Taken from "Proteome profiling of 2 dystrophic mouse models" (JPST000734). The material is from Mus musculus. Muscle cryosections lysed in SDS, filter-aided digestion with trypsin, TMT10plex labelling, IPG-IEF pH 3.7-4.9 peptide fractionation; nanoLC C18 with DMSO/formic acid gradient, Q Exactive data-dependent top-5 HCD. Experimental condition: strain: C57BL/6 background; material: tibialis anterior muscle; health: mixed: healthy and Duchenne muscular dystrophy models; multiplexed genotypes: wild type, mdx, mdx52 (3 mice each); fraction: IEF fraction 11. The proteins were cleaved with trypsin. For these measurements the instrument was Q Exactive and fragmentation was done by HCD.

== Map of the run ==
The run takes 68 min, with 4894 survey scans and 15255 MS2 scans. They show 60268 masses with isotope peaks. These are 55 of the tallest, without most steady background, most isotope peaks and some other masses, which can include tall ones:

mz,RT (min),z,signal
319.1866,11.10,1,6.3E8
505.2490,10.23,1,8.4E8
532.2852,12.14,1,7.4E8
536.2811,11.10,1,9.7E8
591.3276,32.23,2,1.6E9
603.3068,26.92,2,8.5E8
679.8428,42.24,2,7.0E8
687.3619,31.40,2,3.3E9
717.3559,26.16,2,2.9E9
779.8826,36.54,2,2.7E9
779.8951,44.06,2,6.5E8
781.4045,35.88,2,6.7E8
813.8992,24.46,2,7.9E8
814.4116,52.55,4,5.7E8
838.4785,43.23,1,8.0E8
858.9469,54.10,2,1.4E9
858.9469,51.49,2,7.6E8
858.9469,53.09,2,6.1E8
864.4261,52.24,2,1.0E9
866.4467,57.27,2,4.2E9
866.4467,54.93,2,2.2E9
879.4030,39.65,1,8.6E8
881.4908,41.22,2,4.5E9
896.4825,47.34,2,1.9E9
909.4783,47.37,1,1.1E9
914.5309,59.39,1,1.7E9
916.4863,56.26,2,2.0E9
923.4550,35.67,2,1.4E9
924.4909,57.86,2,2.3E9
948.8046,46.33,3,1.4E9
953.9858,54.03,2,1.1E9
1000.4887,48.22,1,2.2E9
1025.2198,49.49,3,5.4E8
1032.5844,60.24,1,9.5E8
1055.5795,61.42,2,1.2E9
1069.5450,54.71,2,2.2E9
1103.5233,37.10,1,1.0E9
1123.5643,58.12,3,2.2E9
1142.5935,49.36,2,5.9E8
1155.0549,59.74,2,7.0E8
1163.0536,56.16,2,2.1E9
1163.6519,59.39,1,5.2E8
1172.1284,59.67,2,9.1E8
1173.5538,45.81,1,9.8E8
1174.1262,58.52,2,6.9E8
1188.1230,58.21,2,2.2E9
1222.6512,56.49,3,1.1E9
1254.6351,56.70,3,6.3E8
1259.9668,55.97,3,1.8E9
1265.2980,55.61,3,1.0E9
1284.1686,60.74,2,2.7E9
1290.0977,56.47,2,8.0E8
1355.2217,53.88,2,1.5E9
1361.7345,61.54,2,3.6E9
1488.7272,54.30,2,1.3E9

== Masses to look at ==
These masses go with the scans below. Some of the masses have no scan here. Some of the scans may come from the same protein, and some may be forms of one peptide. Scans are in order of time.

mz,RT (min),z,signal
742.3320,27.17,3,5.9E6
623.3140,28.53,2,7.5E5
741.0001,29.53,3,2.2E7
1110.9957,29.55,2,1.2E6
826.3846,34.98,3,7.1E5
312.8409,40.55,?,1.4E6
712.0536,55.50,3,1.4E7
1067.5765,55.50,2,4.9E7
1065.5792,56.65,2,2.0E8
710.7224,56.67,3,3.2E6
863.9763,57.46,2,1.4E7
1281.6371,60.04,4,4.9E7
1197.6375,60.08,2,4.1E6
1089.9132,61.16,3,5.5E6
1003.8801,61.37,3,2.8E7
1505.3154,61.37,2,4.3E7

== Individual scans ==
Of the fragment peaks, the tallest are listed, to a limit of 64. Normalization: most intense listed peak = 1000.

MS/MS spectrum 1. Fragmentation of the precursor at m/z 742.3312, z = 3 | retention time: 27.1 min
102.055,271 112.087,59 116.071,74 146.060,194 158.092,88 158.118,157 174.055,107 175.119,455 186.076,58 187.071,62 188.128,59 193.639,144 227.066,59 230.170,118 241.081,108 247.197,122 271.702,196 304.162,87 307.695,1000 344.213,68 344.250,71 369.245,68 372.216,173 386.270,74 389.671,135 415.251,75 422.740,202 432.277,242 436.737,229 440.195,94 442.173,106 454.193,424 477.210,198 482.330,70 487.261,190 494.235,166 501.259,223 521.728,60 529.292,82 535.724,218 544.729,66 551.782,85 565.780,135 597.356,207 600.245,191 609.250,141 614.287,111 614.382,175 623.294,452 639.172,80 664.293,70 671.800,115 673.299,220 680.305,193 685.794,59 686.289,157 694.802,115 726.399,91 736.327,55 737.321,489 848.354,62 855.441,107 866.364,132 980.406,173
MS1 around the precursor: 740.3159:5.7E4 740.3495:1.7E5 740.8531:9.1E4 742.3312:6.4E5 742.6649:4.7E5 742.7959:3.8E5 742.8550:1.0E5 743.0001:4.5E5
Shortlist:
- [TMT6plex]-RLDEEEEDNEGGEW[Trp->Kynurenin]ER [0.90]
From: Eukaryotic translation initiation factor 3 subunit C (Eif3c, Q8R1B4)
Peak assignments: y1+ 175.119, y2+ 304.162, y3+ 494.235, y5+ 680.305, y6+ 737.321, y7+ 866.364, y8+ 980.406, b1+ 386.270, b1++ 193.639, b3+ 614.382, b3++ 307.695, b4++ 372.216, b5++ 436.737, b6++ 501.259, b7++ 565.780, b8++ 623.294, y1-NH3+ 158.092, y3-NH3+ 477.210, y7-H2O+ 848.354, b2-NH3+ 482.330, b3-NH3+ 597.356, b4-NH3+ 726.399, b5-NH3+ 855.441, b8-H2O++ 614.287, b9-NH3++ 671.800, parent-H2O+++ 736.327, internal-EG 187.071, immonium E 102.055, immonium R-NH3 112.087, tag ion 230.170

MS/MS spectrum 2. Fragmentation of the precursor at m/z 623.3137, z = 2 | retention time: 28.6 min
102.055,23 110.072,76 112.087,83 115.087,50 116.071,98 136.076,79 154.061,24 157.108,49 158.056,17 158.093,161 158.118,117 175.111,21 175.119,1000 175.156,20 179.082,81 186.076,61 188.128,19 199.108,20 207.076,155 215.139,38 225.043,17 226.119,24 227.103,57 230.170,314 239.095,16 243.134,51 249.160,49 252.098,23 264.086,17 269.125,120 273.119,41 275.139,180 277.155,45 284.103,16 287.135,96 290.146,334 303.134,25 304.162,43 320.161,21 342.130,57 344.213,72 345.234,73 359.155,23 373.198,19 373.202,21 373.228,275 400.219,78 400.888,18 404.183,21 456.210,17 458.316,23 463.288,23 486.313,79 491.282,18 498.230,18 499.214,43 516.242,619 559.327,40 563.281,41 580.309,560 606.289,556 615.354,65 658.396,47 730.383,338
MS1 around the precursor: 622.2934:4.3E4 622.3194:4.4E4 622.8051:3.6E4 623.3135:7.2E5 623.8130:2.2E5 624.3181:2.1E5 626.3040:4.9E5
Shortlist:
- [TMT6plex]-E[Methyl]IEDPEDR [0.90]
From: Calnexin (Canx, P35564)
Peak assignments: y1+ 175.119, y2+ 290.146, y4+ 516.242, b1+ 373.228, b2+ 486.313, b3+ 615.354, b4+ 730.383, y1-H2O+ 157.108, y1-NH3+ 158.093, y2-NH3+ 273.119, y4-H2O+ 498.230, y4-NH3+ 499.214, a1+ 345.234, a2+ 458.316, internal-PE-CO 199.108, internal-IE-CO 215.139, internal-PE 227.103, internal-IE 243.134, internal-EDP 342.130, immonium E 102.055, immonium R-NH3 112.087, tag ion 230.170

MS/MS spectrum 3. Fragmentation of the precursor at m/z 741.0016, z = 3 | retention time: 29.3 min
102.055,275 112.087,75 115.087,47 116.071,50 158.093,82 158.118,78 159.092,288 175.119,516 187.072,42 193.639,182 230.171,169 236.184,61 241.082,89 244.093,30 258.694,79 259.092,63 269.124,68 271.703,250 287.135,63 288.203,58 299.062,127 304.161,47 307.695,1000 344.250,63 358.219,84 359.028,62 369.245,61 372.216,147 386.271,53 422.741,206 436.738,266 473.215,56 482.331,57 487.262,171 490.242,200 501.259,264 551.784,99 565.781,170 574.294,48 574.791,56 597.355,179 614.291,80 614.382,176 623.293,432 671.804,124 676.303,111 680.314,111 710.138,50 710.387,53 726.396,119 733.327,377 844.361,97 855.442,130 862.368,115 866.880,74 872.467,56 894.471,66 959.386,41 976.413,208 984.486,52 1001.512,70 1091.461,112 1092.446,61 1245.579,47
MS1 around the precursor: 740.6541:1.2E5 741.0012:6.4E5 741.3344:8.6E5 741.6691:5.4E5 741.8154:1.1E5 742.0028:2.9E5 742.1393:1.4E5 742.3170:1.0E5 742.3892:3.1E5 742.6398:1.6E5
Against scan 1, the neutral mass is about 3.99 Da lighter. Shared peaks include scan 1's b3++, b4++, b5++, b6++, b7++, b8++, y1+ and y2+. Shifted by that mass: scan 1's y3+ to 490.242, y5+ to 676.303, y6+ to 733.327, y7+ to 862.368, y8+ to 976.413.
Shortlist:
- [TMT6plex]-RLDEEEEDNEGGEWER [0.99]
From: Eukaryotic translation initiation factor 3 subunit C (Eif3c, Q8R1B4)
Peak assignments: y1+ 175.119, y2+ 304.161, y3+ 490.242, y5+ 676.303, y6+ 733.327, y7+ 862.368, y8+ 976.413, b1+ 386.271, b1++ 193.639, b3+ 614.382, b3++ 307.695, b4++ 372.216, b5+ 872.467, b5++ 436.738, b6+ 1001.512, b6++ 501.259, b7++ 565.781, b8+ 1245.579, b8++ 623.293, b9++ 680.314, y1-NH3+ 158.093, y2-NH3+ 287.135, y3-NH3+ 473.215, y7-H2O+ 844.361, y8-NH3+ 959.386, b2-NH3+ 482.331, b3-NH3+ 597.355, b4-NH3+ 726.396, b5-NH3+ 855.442, b6-NH3+ 984.486, b8-H2O++ 614.291, b9-NH3++ 671.804, internal-EG 187.072, internal-EE-H2O 241.082, internal-NE 244.093, internal-EE 259.092, immonium E 102.055, immonium R-NH3 112.087, immonium W 159.092, tag ion 230.171

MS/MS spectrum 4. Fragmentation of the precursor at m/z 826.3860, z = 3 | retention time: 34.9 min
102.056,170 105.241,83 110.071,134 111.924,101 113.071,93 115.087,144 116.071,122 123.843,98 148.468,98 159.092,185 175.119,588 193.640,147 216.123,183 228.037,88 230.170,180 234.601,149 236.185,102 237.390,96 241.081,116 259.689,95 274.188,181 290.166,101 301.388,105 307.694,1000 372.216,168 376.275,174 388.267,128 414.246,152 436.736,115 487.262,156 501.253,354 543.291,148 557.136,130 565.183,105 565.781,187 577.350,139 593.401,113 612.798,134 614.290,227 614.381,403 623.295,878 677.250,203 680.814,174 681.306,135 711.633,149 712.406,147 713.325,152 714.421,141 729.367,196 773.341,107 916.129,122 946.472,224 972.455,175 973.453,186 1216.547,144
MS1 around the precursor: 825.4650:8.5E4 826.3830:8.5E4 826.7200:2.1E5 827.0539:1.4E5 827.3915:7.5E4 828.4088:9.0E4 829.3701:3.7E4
Compared with scan 3, this peptide measures about 256.15 Da heavier. The peaks in common include that scan's b3+, b3++, b4++, b5++, b6++, b7++, b8++ and y1+.
Shortlist:
- [TMT6plex]-RLDEEEEDN[Deamidated]EGGEWERVR [0.80]
- [TMT6plex]-RLDEEEEDNEGGEWERVR with an M+1 precursor [0.10]
Deamidation and a 13C precursor both add about 1 Da.
From: Eukaryotic translation initiation factor 3 subunit C (Eif3c, Q8R1B4)
Peak assignments (top candidate): y1+ 175.119, y2+ 274.188, b1++ 193.640, b3+ 614.381, b3++ 307.694, b4++ 372.216, b5++ 436.736, b6++ 501.253, b7++ 565.781, b8++ 623.295, b9++ 680.814, b8-H2O++ 614.290, immonium E 102.056, immonium W 159.092, tag ion 230.170

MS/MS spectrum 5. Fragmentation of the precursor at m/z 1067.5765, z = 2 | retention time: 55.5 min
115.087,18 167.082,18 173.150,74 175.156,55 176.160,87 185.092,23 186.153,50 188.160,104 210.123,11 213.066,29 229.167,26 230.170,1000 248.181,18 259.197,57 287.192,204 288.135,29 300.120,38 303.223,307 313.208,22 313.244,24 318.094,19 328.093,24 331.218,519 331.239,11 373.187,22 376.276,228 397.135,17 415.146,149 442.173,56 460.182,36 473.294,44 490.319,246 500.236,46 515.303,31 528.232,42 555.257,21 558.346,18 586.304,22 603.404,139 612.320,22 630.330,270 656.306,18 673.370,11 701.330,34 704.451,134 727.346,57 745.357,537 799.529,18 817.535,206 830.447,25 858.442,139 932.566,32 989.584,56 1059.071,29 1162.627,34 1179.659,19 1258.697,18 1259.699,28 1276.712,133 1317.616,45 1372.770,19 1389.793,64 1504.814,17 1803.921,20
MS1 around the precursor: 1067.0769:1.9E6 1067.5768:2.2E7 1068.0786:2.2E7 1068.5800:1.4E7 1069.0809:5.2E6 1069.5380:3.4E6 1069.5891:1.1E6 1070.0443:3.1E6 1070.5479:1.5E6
Shortlist:
- [TMT6plex]-TPSDDLPW[Trp->Kynurenin]GDLTLNK[TMT6plex] [0.90]
From: Junctional sarcoplasmic reticulum protein 1 (Jsrp1, Q3MI48)
Peak assignments: y1+ 376.276, y2+ 490.319, y3+ 603.404, y4+ 704.451, y5+ 817.535, y6+ 932.566, y7+ 989.584, y8+ 1179.659, y9+ 1276.712, y10+ 1389.793, y11+ 1504.814, y14+ 1803.921, b1+ 331.218, b3+ 515.303, b4+ 630.330, b5+ 745.357, b6+ 858.442, b10+ 1317.616, y2-NH3+ 473.294, y5-H2O+ 799.529, y8-NH3+ 1162.627, y9-H2O+ 1258.697, y10-NH3+ 1372.770, b4-H2O+ 612.320, b5-H2O+ 727.346, a1+ 303.223, a6+ 830.447, parent-NH3++ 1059.071, internal-PS-H2O 167.082, internal-PS 185.092, internal-PW[Trp->Kynurenin] 288.135, internal-PSD 300.120, internal-SDD 318.094, internal-PSDD 415.146, internal-PW[Trp->Kynurenin]GD 460.182, internal-PSDDL 528.232, tag ion 230.170

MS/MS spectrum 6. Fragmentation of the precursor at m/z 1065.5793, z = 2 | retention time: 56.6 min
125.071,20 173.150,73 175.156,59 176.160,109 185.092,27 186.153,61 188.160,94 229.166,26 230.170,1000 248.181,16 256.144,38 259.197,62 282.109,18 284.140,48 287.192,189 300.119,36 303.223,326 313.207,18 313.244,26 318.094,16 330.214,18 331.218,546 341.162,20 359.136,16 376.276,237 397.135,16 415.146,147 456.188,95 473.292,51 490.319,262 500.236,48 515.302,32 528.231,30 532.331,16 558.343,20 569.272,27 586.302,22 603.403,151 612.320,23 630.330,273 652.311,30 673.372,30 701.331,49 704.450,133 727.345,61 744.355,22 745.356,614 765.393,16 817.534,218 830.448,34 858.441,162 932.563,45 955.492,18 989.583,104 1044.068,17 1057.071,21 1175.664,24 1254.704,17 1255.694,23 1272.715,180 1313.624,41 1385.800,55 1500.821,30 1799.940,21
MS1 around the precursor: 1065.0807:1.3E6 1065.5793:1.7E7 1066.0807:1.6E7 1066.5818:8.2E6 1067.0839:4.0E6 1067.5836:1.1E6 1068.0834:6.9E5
Relative to scan 5, the neutral mass is about 3.99 Da lighter. Shared peaks include that scan's b6+, y1+, y2+, y3+, y4+, y5+, y6+ and y7+. Shifted by that mass: that scan's b10+ to 1313.624, y8+ to 1175.664, y9+ to 1272.715, y10+ to 1385.800, y11+ to 1500.821.
Shortlist:
- [TMT6plex]-TPSDDLPWGDLTLNK[TMT6plex] [0.99]
From: Junctional sarcoplasmic reticulum protein 1 (Jsrp1, Q3MI48)
Peak assignments: y1+ 376.276, y2+ 490.319, y3+ 603.403, y4+ 704.450, y5+ 817.534, y6+ 932.563, y7+ 989.583, y8+ 1175.664, y9+ 1272.715, y10+ 1385.800, y11+ 1500.821, y14+ 1799.940, b1+ 331.218, b3+ 515.302, b4+ 630.330, b5+ 745.356, b6+ 858.441, b7+ 955.492, b10+ 1313.624, y2-NH3+ 473.292, y9-H2O+ 1254.704, y9-NH3+ 1255.694, b4-H2O+ 612.320, b5-H2O+ 727.345, a1+ 303.223, a6+ 830.448, parent-NH3++ 1057.071, internal-PS 185.092, internal-PW-CO 256.144, internal-PSD-H2O 282.109, internal-PW 284.140, internal-PSD 300.119, internal-SDD 318.094, internal-PWG 341.162, internal-WGD 359.136, internal-PSDD 415.146, internal-PWGD 456.188, internal-PSDDL 528.231, internal-PWGDL 569.272, tag ion 230.170

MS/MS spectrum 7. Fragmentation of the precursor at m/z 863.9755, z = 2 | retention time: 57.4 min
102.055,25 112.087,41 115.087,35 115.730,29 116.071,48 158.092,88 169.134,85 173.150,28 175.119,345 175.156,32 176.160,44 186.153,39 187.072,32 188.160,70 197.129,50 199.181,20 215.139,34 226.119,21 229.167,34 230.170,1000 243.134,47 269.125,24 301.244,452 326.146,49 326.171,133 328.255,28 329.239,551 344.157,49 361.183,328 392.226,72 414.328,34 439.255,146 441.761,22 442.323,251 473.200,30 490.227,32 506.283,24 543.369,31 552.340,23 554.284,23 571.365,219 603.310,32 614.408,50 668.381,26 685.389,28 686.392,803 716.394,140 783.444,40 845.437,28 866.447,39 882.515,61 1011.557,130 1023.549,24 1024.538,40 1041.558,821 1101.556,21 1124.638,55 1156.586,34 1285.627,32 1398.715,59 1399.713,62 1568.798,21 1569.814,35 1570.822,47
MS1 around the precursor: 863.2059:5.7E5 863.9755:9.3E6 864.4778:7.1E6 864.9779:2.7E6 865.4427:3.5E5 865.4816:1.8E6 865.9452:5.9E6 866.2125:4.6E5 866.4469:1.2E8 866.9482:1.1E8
Shortlist:
- [TMT6plex]-VLEDPVELIEGER [0.99]
From: Calsequestrin-1 (Casq1, O09165)
Peak assignments: y1+ 175.119, y3+ 361.183, y4+ 490.227, y5+ 603.310, y6+ 716.394, y7+ 845.437, y9+ 1041.558, y10+ 1156.586, y11+ 1285.627, y12+ 1398.715, b1+ 329.239, b2+ 442.323, b3+ 571.365, b4+ 686.392, b5+ 783.444, b6+ 882.515, b7+ 1011.557, b8+ 1124.638, y1-NH3+ 158.092, y3-NH3+ 344.157, y4-NH3+ 473.200, y9-H2O+ 1023.549, y9-NH3+ 1024.538, b4-H2O+ 668.381, a1+ 301.244, a2+ 414.328, a3+ 543.369, internal-PV-CO 169.134, internal-EG 187.072, internal-PV 197.129, internal-LE-CO 215.139, internal-LE 243.134, internal-PVE 326.171, internal-PVEL 439.255, internal-PVELI 552.340, immonium E 102.055, immonium R-NH3 112.087, tag ion 230.170, y12+ M+1 1399.713

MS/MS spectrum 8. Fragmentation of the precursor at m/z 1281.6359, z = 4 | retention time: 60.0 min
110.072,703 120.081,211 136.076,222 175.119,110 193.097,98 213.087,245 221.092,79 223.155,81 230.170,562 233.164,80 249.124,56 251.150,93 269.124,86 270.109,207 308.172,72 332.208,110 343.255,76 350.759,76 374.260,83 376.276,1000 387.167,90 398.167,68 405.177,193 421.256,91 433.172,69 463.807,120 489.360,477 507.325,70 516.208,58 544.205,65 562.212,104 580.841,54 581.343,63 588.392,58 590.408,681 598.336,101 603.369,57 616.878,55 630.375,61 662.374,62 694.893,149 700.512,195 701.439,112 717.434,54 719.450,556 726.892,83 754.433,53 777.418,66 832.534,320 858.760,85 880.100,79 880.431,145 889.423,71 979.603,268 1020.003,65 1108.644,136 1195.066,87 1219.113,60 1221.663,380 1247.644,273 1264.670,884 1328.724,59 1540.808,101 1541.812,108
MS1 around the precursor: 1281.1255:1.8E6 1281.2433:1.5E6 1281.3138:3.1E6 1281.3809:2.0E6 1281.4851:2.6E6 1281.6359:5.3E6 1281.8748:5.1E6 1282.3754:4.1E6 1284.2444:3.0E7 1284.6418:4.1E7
Shortlist:
- [TMT6plex]-LK[TMT6plex]PESM[Oxidation]YETW[Trp->Kynurenin]EDDLDGIHIVAFAEEADPDGYEFLETLK[TMT6plex] [0.30]
From: Calsequestrin-1 (Casq1, O09165), if the peptide is right
Peak assignments: y1+ 376.276, y2+ 489.360, y3+ 590.408, y4+ 719.450, y5+ 832.534, y6+ 979.603, y7+ 1108.644, y9+ 1328.724, y11+ 1540.808, b1+ 343.255, b2+ 700.512, b2++ 350.759, b4++ 463.807, b5++ 507.325, b6++ 580.841, b7++ 662.374, b8++ 726.892, b9++ 777.418, b18+++ 880.100, y4-H2O+ 701.439, internal-GY-CO 193.097, internal-DP 213.087, internal-GY 221.092, internal-IH-CO 223.155, internal-IH 251.150, internal-PDG 270.109, internal-GIH 308.172, internal-GIHI 421.256, internal-PDGY 433.172, internal-PDGYE 562.212, immonium H 110.072, immonium F 120.081, immonium Y 136.076, tag ion 230.170, b6++ M+1 581.343, b18+++ M+1 880.431, y11+ M+1 1541.812

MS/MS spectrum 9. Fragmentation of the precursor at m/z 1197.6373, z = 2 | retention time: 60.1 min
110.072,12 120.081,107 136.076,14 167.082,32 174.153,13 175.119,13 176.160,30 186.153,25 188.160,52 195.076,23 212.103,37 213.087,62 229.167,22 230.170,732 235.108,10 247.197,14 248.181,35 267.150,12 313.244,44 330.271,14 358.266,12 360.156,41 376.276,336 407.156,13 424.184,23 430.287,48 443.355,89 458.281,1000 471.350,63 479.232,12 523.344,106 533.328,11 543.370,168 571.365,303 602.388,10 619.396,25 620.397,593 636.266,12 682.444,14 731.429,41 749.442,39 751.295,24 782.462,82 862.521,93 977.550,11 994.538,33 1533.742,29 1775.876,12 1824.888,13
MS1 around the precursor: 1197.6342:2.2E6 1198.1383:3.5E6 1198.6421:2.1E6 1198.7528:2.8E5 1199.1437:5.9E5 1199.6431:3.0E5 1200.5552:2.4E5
Shortlist:
- [TMT6plex]-K[Succinyl]IPNPDFFEDLEPFK[TMT6plex] [0.90]
From: Calnexin (Canx, P35564)
Peak assignments: y1+ 376.276, y2+ 523.344, y3+ 620.397, y4+ 749.442, y5+ 862.521, y6+ 977.550, b1+ 458.281, b2+ 571.365, b4+ 782.462, b6+ 994.538, y1-H2O+ 358.266, y3-H2O+ 602.388, y4-H2O+ 731.429, a1+ 430.287, a2+ 543.370, internal-PN 212.103, internal-PD 213.087, internal-PDF 360.156, internal-FFE 424.184, internal-PDFFE 636.266, internal-PDFFED 751.295, immonium F 120.081, tag ion 230.170

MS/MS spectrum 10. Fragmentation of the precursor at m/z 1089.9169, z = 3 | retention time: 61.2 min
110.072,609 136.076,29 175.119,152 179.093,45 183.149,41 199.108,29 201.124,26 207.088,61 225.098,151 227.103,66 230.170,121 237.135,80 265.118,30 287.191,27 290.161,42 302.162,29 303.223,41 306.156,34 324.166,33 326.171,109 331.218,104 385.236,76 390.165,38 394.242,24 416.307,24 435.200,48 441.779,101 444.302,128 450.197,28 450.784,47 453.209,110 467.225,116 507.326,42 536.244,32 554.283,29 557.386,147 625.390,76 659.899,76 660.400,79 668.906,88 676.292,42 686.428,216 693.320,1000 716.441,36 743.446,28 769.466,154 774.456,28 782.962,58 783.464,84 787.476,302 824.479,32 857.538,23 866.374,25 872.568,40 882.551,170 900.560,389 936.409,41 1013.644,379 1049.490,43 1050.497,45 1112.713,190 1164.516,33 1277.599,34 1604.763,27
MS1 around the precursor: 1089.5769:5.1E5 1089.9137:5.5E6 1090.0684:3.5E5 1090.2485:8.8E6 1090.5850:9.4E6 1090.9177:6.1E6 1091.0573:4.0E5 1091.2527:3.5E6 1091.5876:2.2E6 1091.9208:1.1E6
Shortlist:
- [TMT6plex]-TLLETLLVHSLDTPLDIDIAGDPEYER [0.99]
From: Protocadherin 1 (Pcdh1, F7BJK1)
Peak assignments: y1+ 175.119, y3+ 467.225, y5+ 693.320, y8+ 936.409, y9+ 1049.490, y10+ 1164.516, y11+ 1277.599, b1+ 331.218, b2+ 444.302, b3+ 557.386, b4+ 686.428, b5+ 787.476, b6+ 900.560, b7+ 1013.644, b8+ 1112.713, b9++ 625.390, b10++ 668.906, b12++ 782.962, y3-NH3+ 450.197, y5-NH3+ 676.292, b5-H2O+ 769.466, b6-H2O+ 882.551, b10-H2O++ 659.899, b11-H2O++ 716.441, b13-H2O++ 824.479, a1+ 303.223, a2+ 416.307, a6+ 872.568, internal-TP 199.108, internal-SL 201.124, internal-HS-H2O 207.088, internal-HS 225.098, internal-PE 227.103, internal-VH 237.135, internal-VHS-H2O 306.156, internal-VHS 324.166, internal-PLD 326.171, internal-PEY 390.165, internal-HSLD 453.209, internal-PLDID 554.283, immonium H 110.072, immonium Y 136.076, tag ion 230.170, b10-H2O++ M+1 660.400, b12++ M+1 783.464, y9+ M+1 1050.497

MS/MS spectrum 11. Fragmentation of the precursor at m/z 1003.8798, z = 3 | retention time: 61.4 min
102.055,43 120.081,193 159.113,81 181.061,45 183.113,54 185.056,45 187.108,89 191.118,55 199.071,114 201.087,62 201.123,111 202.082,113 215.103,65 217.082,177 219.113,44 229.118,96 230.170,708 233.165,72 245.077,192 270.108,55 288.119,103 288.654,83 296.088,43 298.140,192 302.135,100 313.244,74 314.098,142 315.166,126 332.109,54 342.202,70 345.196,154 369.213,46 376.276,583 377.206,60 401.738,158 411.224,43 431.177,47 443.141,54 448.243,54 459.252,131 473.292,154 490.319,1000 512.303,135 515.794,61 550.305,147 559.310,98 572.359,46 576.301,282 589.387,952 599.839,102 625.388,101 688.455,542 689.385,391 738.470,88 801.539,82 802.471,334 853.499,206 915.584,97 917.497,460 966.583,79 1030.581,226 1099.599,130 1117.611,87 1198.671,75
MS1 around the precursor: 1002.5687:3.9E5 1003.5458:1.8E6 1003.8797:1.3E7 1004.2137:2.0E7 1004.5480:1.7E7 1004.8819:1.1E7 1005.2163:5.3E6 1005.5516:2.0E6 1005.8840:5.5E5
Shortlist:
- [TMT6plex]-M[Oxidation]AQLLDLSVDESEAFLSNLVVNK[TMT6plex] [0.99]
From: 26S proteasome non-ATPase regulatory subunit 12 (Psmd12, Q9D8W5)
Peak assignments: y1+ 376.276, y2+ 490.319, y3+ 589.387, y4+ 688.455, y5+ 801.539, y6+ 915.584, b1+ 377.206, b2+ 448.243, b3+ 576.301, b4+ 689.385, b5+ 802.471, b6+ 917.497, b7+ 1030.581, b8+ 1117.611, y2-NH3+ 473.292, y3-NH3+ 572.359, b3-CH4SO+ 512.303, b4-CH4SO+ 625.388, b5-CH4SO+ 738.470, b6-CH4SO+ 853.499, b7-CH4SO+ 966.583, b8-H2O+ 1099.599, b9-H2O+ 1198.671, internal-SV-CO 159.113, internal-LS-H2O 183.113, internal-SV 187.108, internal-AF-CO 191.118, internal-ES-H2O 199.071, internal-EA 201.087, internal-LS 201.123, internal-SN 202.082, internal-VD 215.103, internal-ES 217.082, internal-AF 219.113, internal-LD 229.118, internal-DE 245.077, internal-SEA-H2O 270.108, internal-SEA 288.119, internal-SVD 302.135, internal-DES-H2O 314.098, internal-LSN 315.166, internal-DES 332.109, internal-LLD 342.202, internal-SVDE 431.177, immonium E 102.055, immonium F 120.081, tag ion 230.170

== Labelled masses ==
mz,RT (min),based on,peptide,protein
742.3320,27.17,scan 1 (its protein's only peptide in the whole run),[TMT6plex]-RLDEEEEDNEGGEW[Trp->Kynurenin]ER,Eif3c (rests on one peptide)
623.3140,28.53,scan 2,[TMT6plex]-E[Methyl]IEDPEDR,Canx
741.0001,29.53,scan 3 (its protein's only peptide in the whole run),[TMT6plex]-RLDEEEEDNEGGEWER,Eif3c (rests on one peptide)
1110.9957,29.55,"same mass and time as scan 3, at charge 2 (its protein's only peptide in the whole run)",[TMT6plex]-RLDEEEEDNEGGEWER,Eif3c (rests on one peptide)
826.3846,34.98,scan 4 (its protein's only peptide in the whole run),[TMT6plex]-RLDEEEEDN[Deamidated]EGGEWERVR (uncertain),Eif3c (rests on one peptide)
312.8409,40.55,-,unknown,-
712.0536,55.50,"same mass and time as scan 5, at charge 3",[TMT6plex]-TPSDDLPW[Trp->Kynurenin]GDLTLNK[TMT6plex],Jsrp1
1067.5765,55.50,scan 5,[TMT6plex]-TPSDDLPW[Trp->Kynurenin]GDLTLNK[TMT6plex],Jsrp1
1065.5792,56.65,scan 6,[TMT6plex]-TPSDDLPWGDLTLNK[TMT6plex],Jsrp1
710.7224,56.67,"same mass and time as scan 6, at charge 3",[TMT6plex]-TPSDDLPWGDLTLNK[TMT6plex],Jsrp1
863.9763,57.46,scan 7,[TMT6plex]-VLEDPVELIEGER,Casq1
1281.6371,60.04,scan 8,[TMT6plex]-LK[TMT6plex]PESM[Oxidation]YETW[Trp->Kynurenin]EDDLDGIHIVAFAEEADPDGYEFLETLK[TMT6plex] (only a guess),"Casq1, if the peptide is right"
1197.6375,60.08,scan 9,[TMT6plex]-K[Succinyl]IPNPDFFEDLEPFK[TMT6plex],Canx
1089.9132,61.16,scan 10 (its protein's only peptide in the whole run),[TMT6plex]-TLLETLLVHSLDTPLDIDIAGDPEYER,Pcdh1 (rests on one peptide)
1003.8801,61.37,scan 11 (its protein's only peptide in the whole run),[TMT6plex]-M[Oxidation]AQLLDLSVDESEAFLSNLVVNK[TMT6plex],Psmd12 (rests on one peptide)
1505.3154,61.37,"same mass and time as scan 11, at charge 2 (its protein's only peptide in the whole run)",[TMT6plex]-M[Oxidation]AQLLDLSVDESEAFLSNLVVNK[TMT6plex],Psmd12 (rests on one peptide)

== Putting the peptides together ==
- Scans 1, 3 and 4: 2 peptides of Eukaryotic translation initiation factor 3 subunit C (Eif3c, Q8R1B4). These scans cover residues 286-303 of its 911 residues.
- Scans 2 and 9: 2 peptides of Calnexin (Canx, P35564). These scans cover residues 276-283 and 402-416 of its 591 residues.